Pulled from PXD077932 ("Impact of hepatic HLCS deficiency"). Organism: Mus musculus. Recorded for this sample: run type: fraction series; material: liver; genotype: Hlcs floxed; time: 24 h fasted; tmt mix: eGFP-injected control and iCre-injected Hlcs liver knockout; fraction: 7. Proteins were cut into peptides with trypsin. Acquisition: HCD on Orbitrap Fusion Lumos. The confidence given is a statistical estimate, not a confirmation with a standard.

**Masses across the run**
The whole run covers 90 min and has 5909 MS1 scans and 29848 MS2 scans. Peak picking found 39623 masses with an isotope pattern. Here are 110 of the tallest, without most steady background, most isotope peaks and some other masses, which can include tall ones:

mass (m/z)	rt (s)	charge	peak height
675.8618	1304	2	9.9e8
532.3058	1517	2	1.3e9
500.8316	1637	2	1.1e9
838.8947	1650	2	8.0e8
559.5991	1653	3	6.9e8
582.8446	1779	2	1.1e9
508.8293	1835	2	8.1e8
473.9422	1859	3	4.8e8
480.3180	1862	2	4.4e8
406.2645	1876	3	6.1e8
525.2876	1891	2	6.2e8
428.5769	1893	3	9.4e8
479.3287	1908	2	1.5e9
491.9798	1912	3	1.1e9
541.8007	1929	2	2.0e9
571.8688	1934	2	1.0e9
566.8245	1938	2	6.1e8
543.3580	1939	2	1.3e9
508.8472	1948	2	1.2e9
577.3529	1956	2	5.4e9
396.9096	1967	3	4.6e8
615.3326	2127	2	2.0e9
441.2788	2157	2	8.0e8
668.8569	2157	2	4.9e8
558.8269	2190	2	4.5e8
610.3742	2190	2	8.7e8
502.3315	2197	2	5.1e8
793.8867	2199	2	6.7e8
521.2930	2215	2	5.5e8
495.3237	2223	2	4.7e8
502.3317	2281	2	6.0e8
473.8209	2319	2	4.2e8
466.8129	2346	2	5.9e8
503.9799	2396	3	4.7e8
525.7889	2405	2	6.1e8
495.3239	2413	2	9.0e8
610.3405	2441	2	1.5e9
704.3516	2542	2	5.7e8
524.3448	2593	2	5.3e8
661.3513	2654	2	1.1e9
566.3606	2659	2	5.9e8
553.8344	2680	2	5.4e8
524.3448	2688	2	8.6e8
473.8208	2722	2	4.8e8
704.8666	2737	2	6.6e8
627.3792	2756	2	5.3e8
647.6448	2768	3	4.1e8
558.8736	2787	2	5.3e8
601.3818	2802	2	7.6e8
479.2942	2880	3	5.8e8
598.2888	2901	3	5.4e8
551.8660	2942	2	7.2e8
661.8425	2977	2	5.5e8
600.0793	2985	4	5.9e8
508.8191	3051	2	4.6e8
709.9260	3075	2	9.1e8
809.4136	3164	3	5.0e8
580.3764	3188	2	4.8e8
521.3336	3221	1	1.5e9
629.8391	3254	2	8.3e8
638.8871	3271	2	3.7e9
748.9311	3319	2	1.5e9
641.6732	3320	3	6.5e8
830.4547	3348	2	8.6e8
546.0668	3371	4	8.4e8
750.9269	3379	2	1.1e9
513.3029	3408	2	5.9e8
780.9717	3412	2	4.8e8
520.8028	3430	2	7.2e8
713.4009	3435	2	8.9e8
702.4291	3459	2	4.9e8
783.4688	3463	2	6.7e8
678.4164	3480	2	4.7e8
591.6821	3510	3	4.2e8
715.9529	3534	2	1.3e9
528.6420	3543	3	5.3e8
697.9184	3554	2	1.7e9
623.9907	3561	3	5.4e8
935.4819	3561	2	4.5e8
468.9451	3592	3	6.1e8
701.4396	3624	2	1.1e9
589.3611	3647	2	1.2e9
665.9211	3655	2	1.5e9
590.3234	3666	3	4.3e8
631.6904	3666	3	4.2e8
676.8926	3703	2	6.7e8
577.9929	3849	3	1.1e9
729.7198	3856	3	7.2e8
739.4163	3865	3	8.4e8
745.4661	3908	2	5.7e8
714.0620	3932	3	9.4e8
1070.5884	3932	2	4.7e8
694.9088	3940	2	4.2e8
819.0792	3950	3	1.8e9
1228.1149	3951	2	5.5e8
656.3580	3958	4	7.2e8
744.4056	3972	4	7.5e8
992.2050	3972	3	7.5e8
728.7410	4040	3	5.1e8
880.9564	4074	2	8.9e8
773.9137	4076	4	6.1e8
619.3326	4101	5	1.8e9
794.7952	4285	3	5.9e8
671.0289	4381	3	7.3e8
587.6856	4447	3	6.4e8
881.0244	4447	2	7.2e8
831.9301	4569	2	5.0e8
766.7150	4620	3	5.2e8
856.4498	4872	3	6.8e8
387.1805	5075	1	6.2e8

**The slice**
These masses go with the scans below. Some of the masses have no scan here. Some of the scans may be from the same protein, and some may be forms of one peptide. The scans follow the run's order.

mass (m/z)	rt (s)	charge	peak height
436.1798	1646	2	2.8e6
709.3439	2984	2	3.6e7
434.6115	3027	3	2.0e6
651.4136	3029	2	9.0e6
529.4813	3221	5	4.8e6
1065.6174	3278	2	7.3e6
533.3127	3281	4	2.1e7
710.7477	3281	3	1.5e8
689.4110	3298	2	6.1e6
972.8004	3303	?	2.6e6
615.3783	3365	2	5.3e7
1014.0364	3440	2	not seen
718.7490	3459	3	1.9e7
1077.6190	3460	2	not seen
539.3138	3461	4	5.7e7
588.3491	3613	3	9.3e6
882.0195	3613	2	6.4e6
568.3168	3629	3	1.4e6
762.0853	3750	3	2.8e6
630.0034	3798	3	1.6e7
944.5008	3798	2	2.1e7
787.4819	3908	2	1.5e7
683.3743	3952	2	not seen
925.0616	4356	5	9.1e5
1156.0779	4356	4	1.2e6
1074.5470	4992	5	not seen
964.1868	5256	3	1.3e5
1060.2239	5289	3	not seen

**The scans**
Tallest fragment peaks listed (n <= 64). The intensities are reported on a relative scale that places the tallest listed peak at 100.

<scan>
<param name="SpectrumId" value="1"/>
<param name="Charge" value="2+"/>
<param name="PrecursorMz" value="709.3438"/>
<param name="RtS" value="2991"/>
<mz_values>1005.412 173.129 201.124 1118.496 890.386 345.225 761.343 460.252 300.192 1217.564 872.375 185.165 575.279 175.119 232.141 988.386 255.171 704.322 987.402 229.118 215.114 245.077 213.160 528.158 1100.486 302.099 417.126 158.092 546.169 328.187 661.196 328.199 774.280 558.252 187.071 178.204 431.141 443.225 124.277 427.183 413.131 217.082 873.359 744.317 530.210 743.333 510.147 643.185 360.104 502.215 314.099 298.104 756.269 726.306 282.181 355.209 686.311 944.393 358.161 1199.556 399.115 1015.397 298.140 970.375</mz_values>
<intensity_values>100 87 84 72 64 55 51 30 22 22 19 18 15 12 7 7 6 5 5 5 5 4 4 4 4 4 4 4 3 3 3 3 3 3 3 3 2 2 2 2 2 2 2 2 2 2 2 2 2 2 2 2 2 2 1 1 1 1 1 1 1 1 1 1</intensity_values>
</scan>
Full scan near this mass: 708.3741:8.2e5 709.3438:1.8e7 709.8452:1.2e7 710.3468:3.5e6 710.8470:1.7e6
Assignments: 158.092 -> y1-NH3, 173.129 -> a2, 175.119 -> y1, 185.165 -> int LV-CO, 187.071 -> int EG, 201.124 -> b2, 213.160 -> int LV, 215.114 -> y2-NH3, 217.082 -> int DE-CO, 229.118 -> int ID, 232.141 -> y2, 245.077 -> int DE, 282.181 -> b3-H2O, 300.192 -> b3, 302.099 -> int DEG, 328.187 -> int VID, 328.199 -> y3-NH3, 345.225 -> y3, 358.161 -> int IDE, 360.104 -> int EDD, 417.126 -> int GEDD, 431.141 -> int DEGE, 443.225 -> y4-NH3, 460.252 -> y4, 558.252 -> y5-NH3, 575.279 -> y5, 686.311 -> y6-H2O, 704.322 -> y6, 743.333 -> y7-H2O, 744.317 -> y7-NH3, 761.343 -> y7, 872.375 -> y8-H2O, 873.359 -> y8-NH3, 890.386 -> y8, 987.402 -> y9-H2O, 988.386 -> y9-NH3, 1005.412 -> y9, 1100.486 -> y10-H2O, 1118.496 -> y10, 1199.556 -> y11-H2O, 1217.564 -> y11
ID: SLVIDEGEDDLGR
Posterior probability: 99%

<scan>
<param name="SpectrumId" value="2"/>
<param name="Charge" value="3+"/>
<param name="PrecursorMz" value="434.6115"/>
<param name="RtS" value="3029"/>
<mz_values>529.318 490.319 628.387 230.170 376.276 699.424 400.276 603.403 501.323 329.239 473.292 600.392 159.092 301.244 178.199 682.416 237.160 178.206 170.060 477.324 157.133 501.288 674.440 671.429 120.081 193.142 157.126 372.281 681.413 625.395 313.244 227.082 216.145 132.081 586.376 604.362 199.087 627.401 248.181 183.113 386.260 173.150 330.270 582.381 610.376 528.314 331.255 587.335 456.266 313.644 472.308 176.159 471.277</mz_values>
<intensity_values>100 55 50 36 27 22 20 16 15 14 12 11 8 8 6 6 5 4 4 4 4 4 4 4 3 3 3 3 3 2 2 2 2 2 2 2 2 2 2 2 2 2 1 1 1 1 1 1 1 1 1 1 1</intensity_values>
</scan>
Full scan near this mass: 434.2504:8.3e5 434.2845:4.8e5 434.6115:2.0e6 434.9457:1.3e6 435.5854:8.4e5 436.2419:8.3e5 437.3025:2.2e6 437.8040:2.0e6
Assignments: 230.170 -> cleaved tag, 301.244 -> a1, 329.239 -> b1, 372.281 -> a2, 376.276 -> y1, 400.276 -> b2, 472.308 -> y2-H2O, 473.292 -> y2-NH3, 490.319 -> y2, 501.323 -> a3, 529.318 -> b3, 586.376 -> y3-NH3, 600.392 -> a4, 603.403 -> y3, 610.376 -> b4-H2O, 628.387 -> b4, 671.429 -> a5, 674.440 -> y4, 681.413 -> b5-H2O, 699.424 -> b5
ID: (+229.16)-VAEVALNK(+229.16)
Posterior probability: 99%

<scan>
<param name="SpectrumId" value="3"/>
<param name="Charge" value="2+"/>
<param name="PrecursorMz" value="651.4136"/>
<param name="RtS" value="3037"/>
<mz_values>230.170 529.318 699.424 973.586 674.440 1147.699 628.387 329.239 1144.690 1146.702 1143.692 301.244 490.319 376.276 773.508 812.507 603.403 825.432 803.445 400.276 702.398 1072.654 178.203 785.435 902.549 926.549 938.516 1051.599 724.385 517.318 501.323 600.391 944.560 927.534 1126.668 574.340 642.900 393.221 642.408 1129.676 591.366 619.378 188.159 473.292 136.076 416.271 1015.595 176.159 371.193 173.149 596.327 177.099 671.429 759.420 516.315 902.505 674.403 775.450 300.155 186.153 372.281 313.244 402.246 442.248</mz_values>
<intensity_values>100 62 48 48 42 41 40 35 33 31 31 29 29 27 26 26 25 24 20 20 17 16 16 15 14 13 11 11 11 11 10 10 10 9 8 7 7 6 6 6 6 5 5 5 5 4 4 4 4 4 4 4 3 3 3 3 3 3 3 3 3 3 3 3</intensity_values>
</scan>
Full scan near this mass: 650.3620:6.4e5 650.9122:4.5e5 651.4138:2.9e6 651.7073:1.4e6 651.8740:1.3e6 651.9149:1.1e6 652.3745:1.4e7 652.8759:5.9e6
Same neutral mass as scan 2, in a different charge state and at about the same time. Shared peaks include scan 2's b2, b3, b4, b5, y1, y2, y3 and y4.
Assignments: 230.170 -> cleaved tag, 300.155 -> int AEV, 301.244 -> a1, 329.239 -> b1, 371.193 -> int AEVA, 372.281 -> a2, 376.276 -> y1, 400.276 -> b2, 473.292 -> y2-NH3, 490.319 -> y2, 501.323 -> a3, 529.318 -> b3, 600.391 -> a4, 603.403 -> y3, 628.387 -> b4, 642.408 -> precursor-H2O++, 642.900 -> precursor-NH3++, 671.429 -> a5, 674.440 -> y4, 699.424 -> b5, 773.508 -> y5, 812.507 -> b6, 902.549 -> y6, 926.549 -> b7, 973.586 -> y7
ID: (+229.16)-VAEVALNK(+229.16)
Posterior probability: 99%

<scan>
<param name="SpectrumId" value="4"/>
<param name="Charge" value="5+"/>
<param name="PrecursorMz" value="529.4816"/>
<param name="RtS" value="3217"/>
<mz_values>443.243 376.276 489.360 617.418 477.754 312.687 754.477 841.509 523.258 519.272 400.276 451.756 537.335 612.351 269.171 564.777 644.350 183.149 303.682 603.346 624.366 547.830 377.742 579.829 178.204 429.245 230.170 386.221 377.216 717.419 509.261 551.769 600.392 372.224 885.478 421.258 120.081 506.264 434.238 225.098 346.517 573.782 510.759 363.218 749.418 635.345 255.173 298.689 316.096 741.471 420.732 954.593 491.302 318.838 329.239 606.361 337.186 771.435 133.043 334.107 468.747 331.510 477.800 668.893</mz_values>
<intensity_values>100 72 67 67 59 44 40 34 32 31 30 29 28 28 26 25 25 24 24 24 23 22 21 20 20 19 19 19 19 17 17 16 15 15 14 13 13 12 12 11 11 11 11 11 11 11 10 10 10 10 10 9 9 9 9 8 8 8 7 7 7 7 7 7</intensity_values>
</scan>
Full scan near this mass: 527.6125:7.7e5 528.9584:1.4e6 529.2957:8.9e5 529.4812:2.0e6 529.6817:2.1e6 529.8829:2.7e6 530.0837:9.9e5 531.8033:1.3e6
Assignments: 120.081 -> immonium F, 133.043 -> immonium C(cam), 225.098 -> int HS, 230.170 -> cleaved tag, 269.171 -> b3++, 303.682 -> b4-H2O++, 312.687 -> b4++, 316.096 -> int EGM(+15.99)-H2O, 329.239 -> b1, 334.107 -> int EGM(+15.99), 376.276 -> y1, 377.216 -> b5-H2O++, 377.742 -> y4++, 386.221 -> b5++, 400.276 -> b2, 421.258 -> y5++, 434.238 -> b6-H2O++, 443.243 -> b6++, 477.800 -> y6++, 489.360 -> y2, 523.258 -> b7++, 537.335 -> b3, 547.830 -> y8-CH4SO++, 564.777 -> b8-H2O++, 573.782 -> b8++, 579.829 -> y8++, 600.392 -> y3-NH3, 606.361 -> b4-H2O, 612.351 -> y9-CH4SO++, 617.418 -> y3, 624.366 -> b4, 635.345 -> y9-H2O++, 644.350 -> y9++, 717.419 -> y11-CH4SO++, 749.418 -> y11++, 754.477 -> y4, 771.435 -> b5, 841.509 -> y5, 885.478 -> b6, 954.593 -> y6
ID: (+229.16)-VAHSFNC(+57.02)TPIEGM(+15.99)LSHQLK(+229.16)
Posterior probability: 99%

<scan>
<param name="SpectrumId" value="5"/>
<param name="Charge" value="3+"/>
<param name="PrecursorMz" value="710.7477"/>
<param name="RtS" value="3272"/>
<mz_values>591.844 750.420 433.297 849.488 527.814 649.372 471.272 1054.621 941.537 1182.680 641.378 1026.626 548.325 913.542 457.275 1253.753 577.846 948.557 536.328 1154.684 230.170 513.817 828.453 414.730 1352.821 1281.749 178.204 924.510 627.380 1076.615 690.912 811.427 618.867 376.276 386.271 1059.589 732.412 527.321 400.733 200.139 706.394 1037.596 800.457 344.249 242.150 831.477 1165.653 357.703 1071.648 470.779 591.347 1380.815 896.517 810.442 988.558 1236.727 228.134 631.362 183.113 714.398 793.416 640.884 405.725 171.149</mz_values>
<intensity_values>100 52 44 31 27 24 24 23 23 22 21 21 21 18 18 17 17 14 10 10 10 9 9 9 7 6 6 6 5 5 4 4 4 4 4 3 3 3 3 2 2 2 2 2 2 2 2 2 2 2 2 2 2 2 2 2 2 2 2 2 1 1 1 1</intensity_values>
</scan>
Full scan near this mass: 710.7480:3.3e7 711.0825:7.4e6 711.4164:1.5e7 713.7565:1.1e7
Assignments: 200.139 -> int QV-CO, 228.134 -> int QV, 230.170 -> cleaved tag, 242.150 -> int IQ, 376.276 -> y1, 386.271 -> b1, 405.725 -> b6-H2O++, 414.730 -> b6++, 433.297 -> y2, 471.272 -> b7++, 527.814 -> b8++, 548.325 -> y3, 591.844 -> b9++, 631.362 -> y4-H2O, 641.378 -> b10++, 649.372 -> y4, 690.912 -> b11++, 732.412 -> y5-H2O, 750.420 -> y5, 800.457 -> a6, 810.442 -> b6-H2O, 811.427 -> b6-NH3, 828.453 -> b6, 831.477 -> y6-H2O, 849.488 -> y6, 913.542 -> a7, 924.510 -> b7-NH3, 941.537 -> b7, 948.557 -> y7, 1026.626 -> a8, 1037.596 -> b8-NH3, 1054.621 -> b8, 1059.589 -> y8-NH3, 1076.615 -> y8, 1154.684 -> a9, 1165.653 -> b9-NH3, 1182.680 -> b9, 1253.753 -> a10, 1281.749 -> b10, 1352.821 -> a11, 1380.815 -> b11
ID: (+229.16)-RPNSGSLIQVVTTDGK(+229.16)
Posterior probability: 99%

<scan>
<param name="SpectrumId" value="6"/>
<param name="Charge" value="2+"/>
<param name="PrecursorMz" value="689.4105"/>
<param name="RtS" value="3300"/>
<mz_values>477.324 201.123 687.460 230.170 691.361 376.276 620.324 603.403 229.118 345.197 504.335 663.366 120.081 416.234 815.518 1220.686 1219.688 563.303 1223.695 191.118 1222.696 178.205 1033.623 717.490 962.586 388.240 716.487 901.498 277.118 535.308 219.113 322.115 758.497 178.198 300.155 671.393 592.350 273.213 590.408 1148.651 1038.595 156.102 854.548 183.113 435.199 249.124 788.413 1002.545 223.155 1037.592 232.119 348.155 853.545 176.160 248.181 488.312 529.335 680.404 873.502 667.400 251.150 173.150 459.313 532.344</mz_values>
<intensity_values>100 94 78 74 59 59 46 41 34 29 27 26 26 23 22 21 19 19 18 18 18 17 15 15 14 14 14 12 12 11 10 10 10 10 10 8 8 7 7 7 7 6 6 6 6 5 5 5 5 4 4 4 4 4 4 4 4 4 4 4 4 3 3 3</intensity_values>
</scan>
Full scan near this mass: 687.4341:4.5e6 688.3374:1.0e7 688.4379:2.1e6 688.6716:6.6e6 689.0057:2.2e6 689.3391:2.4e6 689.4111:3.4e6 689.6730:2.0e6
Assignments: 120.081 -> immonium F, 191.118 -> int AF-CO, 219.113 -> int AF, 230.170 -> cleaved tag, 345.197 -> b1, 376.276 -> y1, 388.240 -> a2, 416.234 -> b2, 459.313 -> y2-H2O, 477.324 -> y2, 535.308 -> a3, 563.303 -> b3, 590.408 -> y3, 620.324 -> b4, 663.366 -> a5, 680.404 -> precursor-H2O++, 687.460 -> y4, 691.361 -> b5, 758.497 -> y5, 788.413 -> b6, 815.518 -> y6, 873.502 -> a7, 901.498 -> b7, 962.586 -> y7, 1002.545 -> b8, 1033.623 -> y8
ID: (+229.16)-N(+0.98)AFGAPLTK(+229.16)
Posterior probability: 99%

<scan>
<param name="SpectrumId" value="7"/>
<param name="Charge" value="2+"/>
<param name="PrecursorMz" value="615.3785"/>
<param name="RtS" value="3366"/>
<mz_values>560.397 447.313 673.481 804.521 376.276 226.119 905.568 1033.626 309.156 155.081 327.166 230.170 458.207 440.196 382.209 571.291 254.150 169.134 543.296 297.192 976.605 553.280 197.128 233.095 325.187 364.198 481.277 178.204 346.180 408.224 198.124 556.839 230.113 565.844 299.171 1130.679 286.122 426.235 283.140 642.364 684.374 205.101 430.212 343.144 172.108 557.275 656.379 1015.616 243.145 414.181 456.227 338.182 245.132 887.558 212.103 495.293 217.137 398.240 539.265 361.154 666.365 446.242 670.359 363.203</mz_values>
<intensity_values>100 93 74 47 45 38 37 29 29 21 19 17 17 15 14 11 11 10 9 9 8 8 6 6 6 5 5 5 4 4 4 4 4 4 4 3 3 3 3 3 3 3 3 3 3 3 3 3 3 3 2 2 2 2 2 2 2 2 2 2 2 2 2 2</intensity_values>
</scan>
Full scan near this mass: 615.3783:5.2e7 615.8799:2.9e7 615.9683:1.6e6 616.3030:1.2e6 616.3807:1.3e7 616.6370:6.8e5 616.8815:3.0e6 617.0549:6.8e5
Assignments: 155.081 -> int PG, 169.134 -> a2, 197.128 -> b2, 205.101 -> int TM-CO, 212.103 -> int GAT-H2O, 217.137 -> int ML-CO, 226.119 -> int PGA, 230.113 -> int GAT, 230.170 -> cleaved tag, 233.095 -> int TM, 245.132 -> int ML, 254.150 -> b3, 297.192 -> a4, 325.187 -> b4, 327.166 -> int PGAT, 346.180 -> int TML, 361.154 -> int GATM, 376.276 -> y1, 398.240 -> a5, 408.224 -> b5-H2O, 426.235 -> b5, 447.313 -> y2, 458.207 -> int PGATM, 539.265 -> b6-H2O, 556.839 -> y9-H2O++, 557.275 -> b6, 560.397 -> y3, 565.844 -> y9++, 571.291 -> int PGATML, 642.364 -> a7, 670.359 -> b7, 673.481 -> y4, 804.521 -> y5, 887.558 -> y6-H2O, 905.568 -> y6, 976.605 -> y7, 1015.616 -> y8-H2O, 1033.626 -> y8, 1130.679 -> y9
ID: VPGATMLLAK(+229.16)
Posterior probability: 99%

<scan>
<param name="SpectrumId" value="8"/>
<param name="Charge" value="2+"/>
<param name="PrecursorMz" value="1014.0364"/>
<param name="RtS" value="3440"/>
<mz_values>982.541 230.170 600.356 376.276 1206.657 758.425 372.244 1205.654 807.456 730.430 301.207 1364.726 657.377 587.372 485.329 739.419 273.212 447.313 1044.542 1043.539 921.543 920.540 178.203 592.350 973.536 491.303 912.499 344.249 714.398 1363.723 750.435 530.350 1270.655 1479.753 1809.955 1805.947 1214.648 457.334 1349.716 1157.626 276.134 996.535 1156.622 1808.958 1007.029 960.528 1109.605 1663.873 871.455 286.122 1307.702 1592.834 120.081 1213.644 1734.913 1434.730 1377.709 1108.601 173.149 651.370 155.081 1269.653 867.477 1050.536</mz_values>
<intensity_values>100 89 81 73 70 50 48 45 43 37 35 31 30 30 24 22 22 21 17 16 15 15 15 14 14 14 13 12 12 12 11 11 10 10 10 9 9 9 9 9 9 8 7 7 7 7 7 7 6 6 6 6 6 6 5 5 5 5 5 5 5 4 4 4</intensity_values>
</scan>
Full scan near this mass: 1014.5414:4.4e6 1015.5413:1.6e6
Assignments: 230.170 -> cleaved tag, 273.212 -> a1, 286.122 -> int PGM, 301.207 -> b1, 344.249 -> a2, 372.244 -> b2, 376.276 -> y1, 447.313 -> y2, 457.334 -> a3, 485.329 -> b3, 530.350 -> y3-CH4SO, 587.372 -> y4-CH4SO, 600.356 -> b4, 651.370 -> y4, 657.377 -> b5, 730.430 -> a6, 750.435 -> y5-CH4SO, 758.425 -> b6, 807.456 -> y6-CH4SO, 871.455 -> y6, 912.499 -> b8, 920.540 -> y7-CH4SO, 921.543 -> y7-CH4SO isotope, 1043.539 -> b9, 1044.542 -> b9 isotope, 1108.601 -> y9-CH4SO, 1156.622 -> b10, 1157.626 -> b10 isotope, 1205.654 -> y10-CH4SO, 1213.644 -> b11, 1269.653 -> y10, 1363.723 -> y12-CH4SO
ID: (+229.16)-AALDGTPGMIGYGM(+15.99)AK(+229.16)
Posterior probability: 99%

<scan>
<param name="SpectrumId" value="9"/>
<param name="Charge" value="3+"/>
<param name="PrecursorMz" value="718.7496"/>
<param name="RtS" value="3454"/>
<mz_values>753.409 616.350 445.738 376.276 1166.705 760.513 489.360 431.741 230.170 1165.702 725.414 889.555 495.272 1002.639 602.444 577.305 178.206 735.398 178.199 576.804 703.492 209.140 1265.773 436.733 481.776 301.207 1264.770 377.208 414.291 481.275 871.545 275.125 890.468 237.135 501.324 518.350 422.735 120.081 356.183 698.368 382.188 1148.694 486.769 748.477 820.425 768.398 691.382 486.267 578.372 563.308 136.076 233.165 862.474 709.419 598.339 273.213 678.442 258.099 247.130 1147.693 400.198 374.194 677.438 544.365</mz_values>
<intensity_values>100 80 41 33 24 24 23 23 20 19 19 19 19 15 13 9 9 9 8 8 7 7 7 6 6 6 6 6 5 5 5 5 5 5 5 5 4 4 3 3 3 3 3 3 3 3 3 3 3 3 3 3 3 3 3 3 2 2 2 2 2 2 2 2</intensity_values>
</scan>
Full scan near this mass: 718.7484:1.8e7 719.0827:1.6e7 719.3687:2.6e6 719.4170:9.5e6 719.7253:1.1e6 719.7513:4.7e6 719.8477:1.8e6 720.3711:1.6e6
Assignments: 136.076 -> immonium Y, 209.140 -> int HV-CO, 230.170 -> cleaved tag, 237.135 -> int HV, 247.130 -> int HH-CO, 273.213 -> a1, 275.125 -> int HH, 301.207 -> b1, 374.194 -> int HHV, 376.276 -> y1, 377.208 -> b5++, 400.198 -> int HVY, 414.291 -> b2, 436.733 -> b6-H2O++, 445.738 -> b6++, 486.267 -> b7-H2O++, 486.769 -> b7-H2O++ isotope, 489.360 -> y2, 495.272 -> b7++, 501.324 -> b3, 576.804 -> b8++, 577.305 -> b8++ isotope, 598.339 -> b4-H2O, 602.444 -> y3, 616.350 -> b4, 703.492 -> y4, 725.414 -> a5, 735.398 -> b5-H2O, 753.409 -> b5, 760.513 -> y5, 862.474 -> a6, 871.545 -> y6-H2O, 889.555 -> y6, 890.468 -> b6, 1002.639 -> y7, 1147.693 -> y8-H2O, 1148.694 -> y8-H2O isotope, 1165.702 -> y8, 1166.705 -> y8 isotope, 1264.770 -> y9, 1265.773 -> y9 isotope
ID: (+229.16)-ALSDHHVYLEGTLLK(+229.16)
Posterior probability: 99%

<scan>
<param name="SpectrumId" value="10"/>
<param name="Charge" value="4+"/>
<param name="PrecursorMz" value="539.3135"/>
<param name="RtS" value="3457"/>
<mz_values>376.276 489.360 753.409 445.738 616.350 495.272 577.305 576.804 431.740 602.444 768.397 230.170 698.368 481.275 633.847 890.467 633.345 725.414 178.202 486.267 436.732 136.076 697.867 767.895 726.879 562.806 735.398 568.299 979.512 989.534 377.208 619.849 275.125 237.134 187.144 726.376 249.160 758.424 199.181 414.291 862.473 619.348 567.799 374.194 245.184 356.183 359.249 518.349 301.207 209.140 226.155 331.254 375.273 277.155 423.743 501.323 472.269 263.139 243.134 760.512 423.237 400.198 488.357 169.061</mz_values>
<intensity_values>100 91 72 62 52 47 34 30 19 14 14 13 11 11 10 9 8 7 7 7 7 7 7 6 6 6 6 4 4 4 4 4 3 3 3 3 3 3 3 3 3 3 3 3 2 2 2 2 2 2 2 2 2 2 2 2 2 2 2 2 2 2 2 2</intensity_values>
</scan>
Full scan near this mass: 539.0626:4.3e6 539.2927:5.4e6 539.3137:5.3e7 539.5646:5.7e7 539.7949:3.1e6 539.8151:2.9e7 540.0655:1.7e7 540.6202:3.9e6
Same neutral mass as scan 9, in a different charge state and at about the same time. Recurring here: that scan's b6, b6++, b7++, b8++, y1, y2, y3 and y5.
Assignments: 136.076 -> immonium Y, 209.140 -> int HV-CO, 230.170 -> cleaved tag, 237.134 -> int HV, 243.134 -> int LE, 245.184 -> y2++, 249.160 -> int YL-CO, 263.139 -> int VY, 275.125 -> int HH, 277.155 -> int YL, 301.207 -> b1, 359.249 -> y1-NH3, 374.194 -> int HHV, 376.276 -> y1, 377.208 -> b5++, 400.198 -> int HVY, 414.291 -> b2, 436.732 -> b6-H2O++, 445.738 -> b6++, 486.267 -> b7-H2O++, 489.360 -> y2, 495.272 -> b7++, 501.323 -> b3, 567.799 -> b8-H2O++, 576.804 -> b8++, 577.305 -> b8++ isotope, 602.444 -> y3, 616.350 -> b4, 633.345 -> b9++, 633.847 -> b9++ isotope, 697.867 -> b10++, 698.368 -> b10++ isotope, 725.414 -> a5, 726.376 -> b11++, 735.398 -> b5-H2O, 753.409 -> b5, 760.512 -> y5, 767.895 -> b12-H2O++, 862.473 -> a6, 890.467 -> b6, 989.534 -> b7
ID: (+229.16)-ALSDHHVYLEGTLLK(+229.16)
Posterior probability: 99%

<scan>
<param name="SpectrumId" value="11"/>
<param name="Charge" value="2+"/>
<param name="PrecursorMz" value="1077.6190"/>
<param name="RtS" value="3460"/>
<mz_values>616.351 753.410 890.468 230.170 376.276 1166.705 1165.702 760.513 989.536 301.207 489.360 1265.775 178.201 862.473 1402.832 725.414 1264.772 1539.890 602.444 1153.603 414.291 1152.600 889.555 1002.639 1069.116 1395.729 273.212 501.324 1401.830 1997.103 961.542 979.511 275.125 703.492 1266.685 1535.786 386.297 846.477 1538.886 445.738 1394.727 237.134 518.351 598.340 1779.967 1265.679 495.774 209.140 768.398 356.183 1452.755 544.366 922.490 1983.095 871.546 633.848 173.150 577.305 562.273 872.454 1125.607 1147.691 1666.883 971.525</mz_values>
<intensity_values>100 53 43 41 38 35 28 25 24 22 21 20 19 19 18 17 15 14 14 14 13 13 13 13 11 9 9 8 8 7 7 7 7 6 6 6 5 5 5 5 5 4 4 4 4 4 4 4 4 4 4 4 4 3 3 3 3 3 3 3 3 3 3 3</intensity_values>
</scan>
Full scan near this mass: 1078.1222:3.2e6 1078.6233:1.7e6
Same neutral mass as scan 10, in a different charge state and at about the same time. The peaks in common include scan 10's b4, b5, b6, b7, y1, y2, y3 and y5.
Assignments: 209.140 -> int HV-CO, 230.170 -> cleaved tag, 237.134 -> int HV, 273.212 -> a1, 275.125 -> int HH, 301.207 -> b1, 376.276 -> y1, 386.297 -> a2, 414.291 -> b2, 489.360 -> y2, 501.324 -> b3, 598.340 -> b4-H2O, 602.444 -> y3, 616.351 -> b4, 703.492 -> y4, 725.414 -> a5, 753.410 -> b5, 760.513 -> y5, 862.473 -> a6, 871.546 -> y6-H2O, 872.454 -> b6-H2O, 889.555 -> y6, 890.468 -> b6, 961.542 -> a7, 971.525 -> b7-H2O, 989.536 -> b7, 1002.639 -> y7, 1069.116 -> precursor-NH3++, 1147.691 -> y8-H2O, 1152.600 -> b8, 1153.603 -> b8 isotope, 1165.702 -> y8, 1166.705 -> y8 isotope, 1264.772 -> y9, 1265.679 -> b9, 1265.775 -> y9 isotope, 1266.685 -> b9 isotope, 1394.727 -> b10, 1401.830 -> y10, 1538.886 -> y11
ID: (+229.16)-ALSDHHVYLEGTLLK(+229.16)
Posterior probability: 99%

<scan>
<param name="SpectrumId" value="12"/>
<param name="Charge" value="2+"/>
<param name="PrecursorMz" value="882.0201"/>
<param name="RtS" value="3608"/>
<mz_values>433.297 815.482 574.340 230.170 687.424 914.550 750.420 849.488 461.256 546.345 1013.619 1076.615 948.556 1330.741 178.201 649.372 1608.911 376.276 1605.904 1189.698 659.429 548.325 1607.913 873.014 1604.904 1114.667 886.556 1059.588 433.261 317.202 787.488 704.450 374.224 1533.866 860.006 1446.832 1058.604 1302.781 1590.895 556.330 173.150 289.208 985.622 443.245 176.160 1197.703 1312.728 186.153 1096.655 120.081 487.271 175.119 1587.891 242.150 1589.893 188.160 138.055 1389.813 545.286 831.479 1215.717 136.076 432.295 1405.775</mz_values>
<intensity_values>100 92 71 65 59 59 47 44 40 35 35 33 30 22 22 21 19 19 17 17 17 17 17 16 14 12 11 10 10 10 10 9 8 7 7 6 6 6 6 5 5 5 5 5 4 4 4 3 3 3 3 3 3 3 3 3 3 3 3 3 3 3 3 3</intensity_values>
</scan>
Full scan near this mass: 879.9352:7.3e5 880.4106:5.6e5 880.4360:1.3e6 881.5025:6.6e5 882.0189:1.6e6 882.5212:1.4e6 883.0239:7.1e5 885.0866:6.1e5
Against scan 5, this peptide measures about 367.20 Da lighter. The peaks in common include that scan's y1, y2, y3, y4, y5, y6, y7 and y8. Shifted by that mass: that scan's b6 to 461.256 (b3 here), b7 to 574.340 (b4 here), b8 to 687.424 (b5 here), b9 to 815.482 (b6 here), b10 to 914.550 (b7 here).
Assignments: 230.170 -> cleaved tag, 242.150 -> int IQ, 289.208 -> a1, 317.202 -> b1, 374.224 -> b2, 376.276 -> y1, 433.261 -> a3, 433.297 -> y2, 443.245 -> b3-H2O, 461.256 -> b3, 546.345 -> a4, 548.325 -> y3, 556.330 -> b4-H2O, 574.340 -> b4, 649.372 -> y4, 659.429 -> a5, 687.424 -> b5, 750.420 -> y5, 787.488 -> a6, 815.482 -> b6, 831.479 -> y6-H2O, 849.488 -> y6, 873.014 -> precursor-H2O++, 886.556 -> a7, 914.550 -> b7, 948.556 -> y7, 985.622 -> a8, 1013.619 -> b8, 1058.604 -> y8-H2O, 1059.588 -> y8-NH3, 1076.615 -> y8, 1096.655 -> b9-H2O, 1114.667 -> b9, 1189.698 -> y9, 1197.703 -> b10-H2O, 1215.717 -> b10, 1302.781 -> y10, 1312.728 -> b11-H2O, 1330.741 -> b11, 1389.813 -> y11, 1446.832 -> y12
ID: (+229.16)-SGSLIQVVTTDGK(+229.16)
Posterior probability: 99%

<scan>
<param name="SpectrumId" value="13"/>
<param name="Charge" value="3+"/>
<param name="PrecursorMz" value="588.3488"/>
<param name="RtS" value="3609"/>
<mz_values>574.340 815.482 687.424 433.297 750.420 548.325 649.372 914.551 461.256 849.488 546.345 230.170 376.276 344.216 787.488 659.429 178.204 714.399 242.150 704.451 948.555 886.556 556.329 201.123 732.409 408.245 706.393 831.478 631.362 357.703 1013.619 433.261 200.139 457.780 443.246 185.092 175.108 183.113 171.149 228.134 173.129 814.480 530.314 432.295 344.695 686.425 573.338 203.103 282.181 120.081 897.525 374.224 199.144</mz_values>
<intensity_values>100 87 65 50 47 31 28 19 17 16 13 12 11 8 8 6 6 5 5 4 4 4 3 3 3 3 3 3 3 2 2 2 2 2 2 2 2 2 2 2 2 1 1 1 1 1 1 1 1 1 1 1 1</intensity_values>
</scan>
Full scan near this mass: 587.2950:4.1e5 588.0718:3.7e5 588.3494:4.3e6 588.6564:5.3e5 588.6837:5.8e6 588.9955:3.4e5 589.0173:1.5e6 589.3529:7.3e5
Same neutral mass as scan 12, in a different charge state and at about the same time. The peaks in common include that scan's b8, y1, y2, y3, y4, y5, y6 and y7.
Assignments: 171.149 -> int VV-CO, 173.129 -> int SL-CO, 175.108 -> int TT-CO, 183.113 -> int SL-H2O, 185.092 -> int TT-H2O, 199.144 -> int VV, 200.139 -> int QV-CO, 201.123 -> int SL, 203.103 -> int TT, 228.134 -> int QV, 230.170 -> cleaved tag, 242.150 -> int IQ, 374.224 -> b2, 376.276 -> y1, 433.261 -> a3, 433.297 -> y2, 443.246 -> b3-H2O, 461.256 -> b3, 530.314 -> y3-H2O, 546.345 -> a4, 548.325 -> y3, 556.329 -> b4-H2O, 574.340 -> b4, 631.362 -> y4-H2O, 649.372 -> y4, 659.429 -> a5, 687.424 -> b5, 732.409 -> y5-H2O, 750.420 -> y5, 787.488 -> a6, 815.482 -> b6, 831.478 -> y6-H2O, 849.488 -> y6, 886.556 -> a7, 897.525 -> b7-NH3, 914.551 -> b7, 948.555 -> y7, 1013.619 -> b8
ID: (+229.16)-SGSLIQVVTTDGK(+229.16)
Posterior probability: 99%

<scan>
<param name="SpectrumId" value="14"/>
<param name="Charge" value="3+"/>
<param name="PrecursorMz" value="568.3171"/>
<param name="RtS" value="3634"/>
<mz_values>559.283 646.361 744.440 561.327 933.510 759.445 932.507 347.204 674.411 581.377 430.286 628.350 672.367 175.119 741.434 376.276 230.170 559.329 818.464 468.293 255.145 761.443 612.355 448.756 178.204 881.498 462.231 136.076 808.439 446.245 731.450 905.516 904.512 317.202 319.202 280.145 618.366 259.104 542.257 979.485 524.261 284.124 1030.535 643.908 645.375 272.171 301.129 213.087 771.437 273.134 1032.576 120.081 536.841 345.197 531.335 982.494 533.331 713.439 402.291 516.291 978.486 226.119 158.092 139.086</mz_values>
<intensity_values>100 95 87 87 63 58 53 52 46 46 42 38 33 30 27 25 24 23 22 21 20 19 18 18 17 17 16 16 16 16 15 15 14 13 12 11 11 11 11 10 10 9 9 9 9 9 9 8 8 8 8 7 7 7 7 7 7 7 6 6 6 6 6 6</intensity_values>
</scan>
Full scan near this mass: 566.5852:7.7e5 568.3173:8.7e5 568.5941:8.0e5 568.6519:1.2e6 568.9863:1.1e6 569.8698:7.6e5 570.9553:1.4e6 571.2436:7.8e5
Assignments: 158.092 -> y1-NH3, 175.119 -> y1, 230.170 -> cleaved tag, 259.104 -> int SGN, 280.145 -> y5++, 284.124 -> int PDA, 317.202 -> b1, 347.204 -> y3, 402.291 -> a2, 430.286 -> b2, 462.231 -> y4, 533.331 -> a3, 542.257 -> y5-NH3, 559.283 -> y5, 561.327 -> b3, 672.367 -> y6, 674.411 -> b4, 761.443 -> b5, 771.437 -> y7, 818.464 -> b6, 904.512 -> a7, 905.516 -> a7 isotope, 932.507 -> b7, 933.510 -> b7 isotope
ID: (+229.16)-SIMISGNVLPDATR
Posterior probability: 99%
Probably mixed in: (+229.16)-DTLSIHYLM(+15.99)LPR/3 at m/z 568.65, with 272.171 -> y2, 446.245 -> b2, 559.329 -> b3, 645.375 -> y5, 646.361 -> b4, 759.445 -> b5, 808.439 -> y6

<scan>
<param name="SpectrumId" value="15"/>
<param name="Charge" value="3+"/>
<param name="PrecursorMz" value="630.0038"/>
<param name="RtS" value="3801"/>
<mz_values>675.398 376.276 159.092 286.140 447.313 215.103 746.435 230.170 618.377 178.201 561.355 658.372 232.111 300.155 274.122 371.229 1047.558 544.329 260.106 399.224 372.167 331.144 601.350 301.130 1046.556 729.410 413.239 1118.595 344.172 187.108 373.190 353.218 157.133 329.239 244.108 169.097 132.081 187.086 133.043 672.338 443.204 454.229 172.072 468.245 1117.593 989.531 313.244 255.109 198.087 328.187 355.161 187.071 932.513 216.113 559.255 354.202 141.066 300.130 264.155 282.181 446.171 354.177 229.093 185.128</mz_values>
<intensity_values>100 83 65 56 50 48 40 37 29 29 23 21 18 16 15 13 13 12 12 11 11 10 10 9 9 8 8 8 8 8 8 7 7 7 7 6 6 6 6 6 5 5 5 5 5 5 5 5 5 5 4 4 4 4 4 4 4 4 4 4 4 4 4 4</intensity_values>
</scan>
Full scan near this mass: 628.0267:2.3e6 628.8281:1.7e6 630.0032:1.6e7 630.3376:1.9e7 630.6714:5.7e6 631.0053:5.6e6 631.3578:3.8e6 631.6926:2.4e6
Assignments: 133.043 -> immonium C(cam), 157.133 -> int AI-CO, 159.092 -> immonium W, 172.072 -> int GN, 185.128 -> int AI, 187.071 -> int DA, 187.108 -> a2, 215.103 -> b2, 216.113 -> int GW-CO, 229.093 -> int GGN, 230.170 -> cleaved tag, 232.111 -> int C(+57.02)V-CO, 244.108 -> int GW, 260.106 -> int C(+57.02)V, 274.122 -> int LC(+57.02), 286.140 -> b3, 300.130 -> int AGGN, 300.155 -> int DAI, 301.130 -> int GGW, 331.144 -> int C(+57.02)VA, 371.229 -> a4, 372.167 -> int AGGW, 373.190 -> int LC(+57.02)V, 376.276 -> y1, 399.224 -> b4, 413.239 -> int DAIL, 447.313 -> y2, 544.329 -> y3-NH3, 561.355 -> y3, 601.350 -> y4-NH3, 618.377 -> y4, 658.372 -> y5-NH3, 672.338 -> b6, 675.398 -> y5, 729.410 -> y6-NH3, 746.435 -> y6, 932.513 -> y7, 989.531 -> y8, 1046.556 -> y9, 1117.593 -> y10
ID: VDAILC(+57.02)VAGGWAGGNAK(+229.16)
Posterior probability: 99%

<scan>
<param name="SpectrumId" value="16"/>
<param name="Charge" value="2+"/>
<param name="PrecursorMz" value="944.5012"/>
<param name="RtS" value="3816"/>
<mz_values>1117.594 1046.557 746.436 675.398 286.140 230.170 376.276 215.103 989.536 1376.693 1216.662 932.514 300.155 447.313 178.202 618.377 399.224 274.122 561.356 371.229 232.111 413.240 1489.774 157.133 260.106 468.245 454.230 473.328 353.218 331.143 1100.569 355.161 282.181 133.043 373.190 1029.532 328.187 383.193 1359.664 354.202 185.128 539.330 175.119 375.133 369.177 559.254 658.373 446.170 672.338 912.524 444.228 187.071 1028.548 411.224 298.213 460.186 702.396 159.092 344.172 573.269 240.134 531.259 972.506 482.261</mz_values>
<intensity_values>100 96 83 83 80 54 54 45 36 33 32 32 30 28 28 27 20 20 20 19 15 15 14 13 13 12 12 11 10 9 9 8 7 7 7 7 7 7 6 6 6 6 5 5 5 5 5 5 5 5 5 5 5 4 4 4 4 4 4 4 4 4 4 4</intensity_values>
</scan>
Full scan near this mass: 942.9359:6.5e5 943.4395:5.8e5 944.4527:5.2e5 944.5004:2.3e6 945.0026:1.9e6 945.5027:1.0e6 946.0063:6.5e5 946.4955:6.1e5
Same neutral mass as scan 15, at another charge and at about the same time. Recurring here: that scan's y3, y4, y5, y6, y7, y8, y9 and y10.
Assignments: 133.043 -> immonium C(cam), 157.133 -> int AI-CO, 159.092 -> immonium W, 185.128 -> int AI, 187.071 -> int DA, 215.103 -> b2, 230.170 -> cleaved tag, 232.111 -> int C(+57.02)V-CO, 260.106 -> int C(+57.02)V, 274.122 -> int LC(+57.02), 286.140 -> b3, 298.213 -> int AIL, 300.155 -> int DAI, 331.143 -> int C(+57.02)VA, 371.229 -> a4, 373.190 -> int LC(+57.02)V, 376.276 -> y1, 399.224 -> b4, 413.240 -> int DAIL, 444.228 -> int LC(+57.02)VA, 447.313 -> y2, 561.356 -> y3, 618.377 -> y4, 658.373 -> y5-NH3, 672.338 -> b6, 675.398 -> y5, 746.436 -> y6, 932.514 -> y7, 972.506 -> y8-NH3, 989.536 -> y8, 1029.532 -> y9-NH3, 1046.557 -> y9, 1100.569 -> y10-NH3, 1117.594 -> y10, 1216.662 -> y11, 1359.664 -> y12-NH3, 1376.693 -> y12, 1489.774 -> y13
ID: VDAILC(+57.02)VAGGWAGGNAK(+229.16)
Posterior probability: 99%

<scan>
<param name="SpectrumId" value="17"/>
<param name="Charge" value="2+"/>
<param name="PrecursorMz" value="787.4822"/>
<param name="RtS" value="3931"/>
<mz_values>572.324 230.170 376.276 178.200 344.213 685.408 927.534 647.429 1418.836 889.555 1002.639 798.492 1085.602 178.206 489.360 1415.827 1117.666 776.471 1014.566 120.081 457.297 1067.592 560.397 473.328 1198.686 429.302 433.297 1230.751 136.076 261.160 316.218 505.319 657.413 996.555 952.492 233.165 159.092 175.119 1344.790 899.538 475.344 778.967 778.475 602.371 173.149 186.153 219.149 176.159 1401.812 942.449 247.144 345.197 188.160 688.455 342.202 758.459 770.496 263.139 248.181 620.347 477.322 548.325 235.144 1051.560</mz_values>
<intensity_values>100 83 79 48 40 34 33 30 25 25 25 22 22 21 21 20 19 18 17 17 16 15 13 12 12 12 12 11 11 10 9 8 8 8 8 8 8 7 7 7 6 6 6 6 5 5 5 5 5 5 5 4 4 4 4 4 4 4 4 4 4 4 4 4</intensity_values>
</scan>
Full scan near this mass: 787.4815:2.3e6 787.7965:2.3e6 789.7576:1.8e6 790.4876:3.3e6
Assignments: 230.170 -> cleaved tag, 316.218 -> a1, 342.202 -> int IDI, 344.213 -> b1, 376.276 -> y1, 429.302 -> a2, 457.297 -> b2, 489.360 -> y2, 560.397 -> y3, 572.324 -> b3, 647.429 -> y4, 657.413 -> a4, 685.408 -> b4, 758.459 -> y5-H2O, 770.496 -> a5, 776.471 -> y5, 778.475 -> precursor-H2O++, 778.967 -> precursor-NH3++, 798.492 -> b5, 889.555 -> y6, 899.538 -> a6, 927.534 -> b6, 996.555 -> b7-H2O, 1002.639 -> y7, 1014.566 -> b7, 1067.592 -> b8-H2O, 1085.602 -> b8, 1117.666 -> y8, 1198.686 -> b9, 1230.751 -> y9
ID: (+229.16)-NIDILESAIK(+229.16)
Posterior probability: 99%

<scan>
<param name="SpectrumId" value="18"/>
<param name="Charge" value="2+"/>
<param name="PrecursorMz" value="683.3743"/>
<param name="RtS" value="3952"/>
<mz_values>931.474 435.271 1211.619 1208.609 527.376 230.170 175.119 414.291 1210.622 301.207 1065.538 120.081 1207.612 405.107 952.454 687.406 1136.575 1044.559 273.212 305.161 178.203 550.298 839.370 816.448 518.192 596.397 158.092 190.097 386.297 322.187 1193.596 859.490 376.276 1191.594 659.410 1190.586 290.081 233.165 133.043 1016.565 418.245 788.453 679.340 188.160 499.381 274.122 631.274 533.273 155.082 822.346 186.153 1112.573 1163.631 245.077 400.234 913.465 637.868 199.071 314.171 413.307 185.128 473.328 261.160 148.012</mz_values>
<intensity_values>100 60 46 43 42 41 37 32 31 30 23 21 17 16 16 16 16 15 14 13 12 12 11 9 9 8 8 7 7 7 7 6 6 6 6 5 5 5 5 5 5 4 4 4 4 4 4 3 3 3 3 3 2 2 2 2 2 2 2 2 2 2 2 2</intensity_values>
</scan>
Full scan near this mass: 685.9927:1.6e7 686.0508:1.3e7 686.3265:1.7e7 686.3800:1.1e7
Assignments: 120.081 -> immonium F, 133.043 -> immonium C(cam), 158.092 -> y1-NH3, 175.119 -> y1, 230.170 -> cleaved tag, 233.165 -> int LF-CO, 245.077 -> int ED, 261.160 -> int LF, 273.212 -> a1, 274.122 -> int LC(+57.02), 290.081 -> int C(+57.02)E, 301.207 -> b1, 305.161 -> y2-NH3, 322.187 -> y2, 386.297 -> a2, 405.107 -> int C(+57.02)ED, 414.291 -> b2, 418.245 -> y3-NH3, 435.271 -> y3, 499.381 -> a3, 518.192 -> int LC(+57.02)ED, 527.376 -> b3, 533.273 -> y8++, 550.298 -> y4, 659.410 -> a4, 679.340 -> y5, 687.406 -> b4, 788.453 -> a5, 816.448 -> b5, 822.346 -> y6-NH3, 839.370 -> y6, 913.465 -> b6-H2O, 931.474 -> b6, 952.454 -> y7, 1016.565 -> a7, 1044.559 -> b7, 1065.538 -> y8
ID: (+229.16)-ALLC(+57.02)EDLFR
Posterior probability: 99%

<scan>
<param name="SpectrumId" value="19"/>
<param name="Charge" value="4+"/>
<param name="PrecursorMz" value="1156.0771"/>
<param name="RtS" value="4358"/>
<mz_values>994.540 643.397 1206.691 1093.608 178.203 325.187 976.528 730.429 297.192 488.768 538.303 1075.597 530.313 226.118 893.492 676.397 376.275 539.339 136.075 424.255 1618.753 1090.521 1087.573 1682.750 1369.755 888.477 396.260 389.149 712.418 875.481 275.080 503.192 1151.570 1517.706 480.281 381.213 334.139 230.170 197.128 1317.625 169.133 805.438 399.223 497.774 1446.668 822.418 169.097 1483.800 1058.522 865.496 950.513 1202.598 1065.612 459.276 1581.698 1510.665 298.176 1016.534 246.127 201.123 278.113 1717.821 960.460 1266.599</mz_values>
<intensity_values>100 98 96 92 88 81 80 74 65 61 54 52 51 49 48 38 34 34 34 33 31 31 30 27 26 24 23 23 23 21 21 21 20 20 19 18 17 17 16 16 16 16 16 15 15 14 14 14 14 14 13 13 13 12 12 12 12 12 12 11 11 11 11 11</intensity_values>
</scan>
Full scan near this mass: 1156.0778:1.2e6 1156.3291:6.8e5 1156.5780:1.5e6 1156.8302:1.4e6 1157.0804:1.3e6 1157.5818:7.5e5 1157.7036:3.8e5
Assignments: 136.075 -> immonium Y, 169.097 -> int PA, 169.133 -> int VP-CO, 197.128 -> int VP, 201.123 -> int IS, 226.118 -> int PAG, 230.170 -> cleaved tag, 275.080 -> int NC(+57.02), 278.113 -> int YN, 298.176 -> int PVT, 325.187 -> int PAGV, 376.275 -> y1, 389.149 -> int C(+57.02)LD, 399.223 -> int PVTT, 424.255 -> int PAGVV, 459.276 -> b3, 503.192 -> int NC(+57.02)LD, 530.313 -> b4, 539.339 -> y2, 643.397 -> b5, 676.397 -> y3, 712.418 -> b6-H2O, 730.429 -> b6, 805.438 -> y4, 865.496 -> a7, 875.481 -> b7-H2O, 888.477 -> y5-CH4SO, 893.492 -> b7, 976.528 -> b8-H2O, 994.540 -> b8, 1016.534 -> y6-CH4SO, 1058.522 -> y17-CH4SO++, 1065.612 -> a9, 1075.597 -> b9-H2O, 1087.573 -> y7-CH4SO, 1090.521 -> y17++, 1093.608 -> b9, 1151.570 -> y7, 1202.598 -> y8-CH4SO, 1206.691 -> b10, 1266.599 -> y8, 1317.625 -> y9-CH4SO, 1369.755 -> b11, 1446.668 -> y10-CH4SO, 1483.800 -> b12, 1510.665 -> y10, 1517.706 -> y11-CH4SO, 1581.698 -> y11, 1618.753 -> y12-CH4SO, 1682.750 -> y12, 1717.821 -> y13-CH4SO
ID: (+229.16)-ATGAISYTVLYNC(+57.02)LDFPAGVVPVTTVTAEDDAQM(+15.99)EHYK(+229.16)
Posterior probability: 99%

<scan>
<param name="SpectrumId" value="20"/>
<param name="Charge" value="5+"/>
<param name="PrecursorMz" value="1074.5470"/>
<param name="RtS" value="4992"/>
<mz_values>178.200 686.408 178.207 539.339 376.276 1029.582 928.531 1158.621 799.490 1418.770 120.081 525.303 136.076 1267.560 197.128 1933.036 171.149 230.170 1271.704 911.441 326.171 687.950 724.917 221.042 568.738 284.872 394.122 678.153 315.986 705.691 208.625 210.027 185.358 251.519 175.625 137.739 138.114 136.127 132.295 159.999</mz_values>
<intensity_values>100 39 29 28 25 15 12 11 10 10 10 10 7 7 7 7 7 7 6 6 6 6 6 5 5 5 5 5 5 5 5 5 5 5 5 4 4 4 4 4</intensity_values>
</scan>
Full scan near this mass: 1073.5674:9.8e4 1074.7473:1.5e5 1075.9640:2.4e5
Assignments: nothing assigned
ID: no peptide assigned

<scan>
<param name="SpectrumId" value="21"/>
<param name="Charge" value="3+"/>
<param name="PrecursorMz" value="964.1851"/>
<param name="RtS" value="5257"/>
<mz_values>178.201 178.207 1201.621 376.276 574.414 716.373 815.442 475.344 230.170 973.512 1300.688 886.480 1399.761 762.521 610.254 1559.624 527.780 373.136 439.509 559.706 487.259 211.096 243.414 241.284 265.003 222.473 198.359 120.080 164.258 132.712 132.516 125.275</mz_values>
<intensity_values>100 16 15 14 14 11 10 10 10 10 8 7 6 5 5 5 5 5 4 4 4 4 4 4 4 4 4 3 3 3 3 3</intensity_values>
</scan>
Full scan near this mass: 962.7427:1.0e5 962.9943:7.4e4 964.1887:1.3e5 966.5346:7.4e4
Assignments: 230.170 -> cleaved tag, 373.136 -> int ENE, 376.276 -> y1, 475.344 -> y2, 574.414 -> y3, 716.373 -> b3, 815.442 -> b4, 886.480 -> b5, 973.512 -> b6, 1201.621 -> b8, 1300.688 -> b9, 1399.761 -> b10
ID: (+229.16)-NWWVASIDVVENEEASASVVVK(+229.16) at M+1
Posterior probability: 90%

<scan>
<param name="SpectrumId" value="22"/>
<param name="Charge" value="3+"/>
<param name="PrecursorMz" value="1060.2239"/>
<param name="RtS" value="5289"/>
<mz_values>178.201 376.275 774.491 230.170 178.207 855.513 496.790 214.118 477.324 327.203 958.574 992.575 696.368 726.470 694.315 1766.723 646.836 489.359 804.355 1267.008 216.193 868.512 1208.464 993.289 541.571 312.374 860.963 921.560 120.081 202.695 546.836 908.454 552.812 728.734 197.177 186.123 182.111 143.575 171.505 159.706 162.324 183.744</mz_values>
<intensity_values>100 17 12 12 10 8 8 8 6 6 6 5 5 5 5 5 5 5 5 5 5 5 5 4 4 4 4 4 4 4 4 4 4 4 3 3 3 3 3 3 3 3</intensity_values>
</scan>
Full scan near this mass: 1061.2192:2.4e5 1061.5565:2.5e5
Assignments: 230.170 -> cleaved tag, 327.203 -> int QVV, 376.275 -> y1, 477.324 -> y2, 496.790 -> b7++, 646.836 -> b10-H2O++, 696.368 -> b11-H2O++, 726.470 -> b5, 774.491 -> y5, 855.513 -> b6, 958.574 -> y7-CH4SO, 992.575 -> b7
ID: (+229.16)-GLQVVEHAC(+57.02)SVTSLM(+15.99)LGETM(+15.99)PSITK(+229.16)
Posterior probability: 90%

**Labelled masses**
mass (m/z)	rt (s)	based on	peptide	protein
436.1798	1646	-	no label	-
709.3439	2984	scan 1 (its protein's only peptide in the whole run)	SLVIDEGEDDLGR	Ccs (rests on one peptide)
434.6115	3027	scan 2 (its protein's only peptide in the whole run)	(+229.16)-VAEVALNK(+229.16)	Sat2 (rests on one peptide)
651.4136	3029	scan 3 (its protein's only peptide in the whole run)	(+229.16)-VAEVALNK(+229.16)	Sat2 (rests on one peptide)
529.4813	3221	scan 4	(+229.16)-VAHSFNC(+57.02)TPIEGM(+15.99)LSHQLK(+229.16)	Pa2g4
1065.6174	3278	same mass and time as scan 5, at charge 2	(+229.16)-RPNSGSLIQVVTTDGK(+229.16)	Qdpr
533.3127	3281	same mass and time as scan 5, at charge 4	(+229.16)-RPNSGSLIQVVTTDGK(+229.16)	Qdpr
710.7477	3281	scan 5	(+229.16)-RPNSGSLIQVVTTDGK(+229.16)	Qdpr
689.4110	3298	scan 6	(+229.16)-N(+0.98)AFGAPLTK(+229.16)	Acads
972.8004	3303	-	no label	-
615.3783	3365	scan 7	VPGATMLLAK(+229.16)	Aldh6a1
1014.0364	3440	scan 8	(+229.16)-AALDGTPGMIGYGM(+15.99)AK(+229.16)	Qdpr
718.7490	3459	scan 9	(+229.16)-ALSDHHVYLEGTLLK(+229.16)	Aldoa (or a close relative)
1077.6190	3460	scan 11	(+229.16)-ALSDHHVYLEGTLLK(+229.16)	Aldoa (or a close relative)
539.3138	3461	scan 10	(+229.16)-ALSDHHVYLEGTLLK(+229.16)	Aldoa (or a close relative)
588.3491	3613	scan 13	(+229.16)-SGSLIQVVTTDGK(+229.16)	Qdpr
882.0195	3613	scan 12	(+229.16)-SGSLIQVVTTDGK(+229.16)	Qdpr
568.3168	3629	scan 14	(+229.16)-SIMISGNVLPDATR	Lgals9
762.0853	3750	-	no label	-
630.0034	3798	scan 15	VDAILC(+57.02)VAGGWAGGNAK(+229.16)	Qdpr
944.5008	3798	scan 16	VDAILC(+57.02)VAGGWAGGNAK(+229.16)	Qdpr
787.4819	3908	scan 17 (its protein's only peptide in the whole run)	(+229.16)-NIDILESAIK(+229.16)	Vnn3 (rests on one peptide)
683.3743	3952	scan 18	(+229.16)-ALLC(+57.02)EDLFR	Faah
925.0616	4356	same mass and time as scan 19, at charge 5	(+229.16)-ATGAISYTVLYNC(+57.02)LDFPAGVVPVTTVTAEDDAQM(+15.99)EHYK(+229.16)	Faah
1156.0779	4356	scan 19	(+229.16)-ATGAISYTVLYNC(+57.02)LDFPAGVVPVTTVTAEDDAQM(+15.99)EHYK(+229.16)	Faah
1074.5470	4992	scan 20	no label	-
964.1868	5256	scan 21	(+229.16)-NWWVASIDVVENEEASASVVVK(+229.16) at M+1	Qdpr
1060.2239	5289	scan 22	(+229.16)-GLQVVEHAC(+57.02)SVTSLM(+15.99)LGETM(+15.99)PSITK(+229.16)	Aldh6a1

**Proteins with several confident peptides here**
- Scans 5, 8, 12, 13, 15, 16 and 21: 5 peptides of Dihydropteridine reductase (Qdpr, Q8BVI4). These scans cover residues 31-52, 77-93, 136-151 and 218-233 of its 241 residues.
- Scans 7 and 22: 2 peptides of Methylmalonate-semialdehyde/malonate-semialdehyde dehydrogenase [acylating], mitochondrial (Aldh6a1, Q9EQ20). These scans cover residues 141-165 and 214-223 of its 535 residues.
- Scans 18 and 19: 2 peptides of Fatty-acid amide hydrolase 1 (Faah, O08914). These scans cover residues 296-304 and 487-524 of its 579 residues.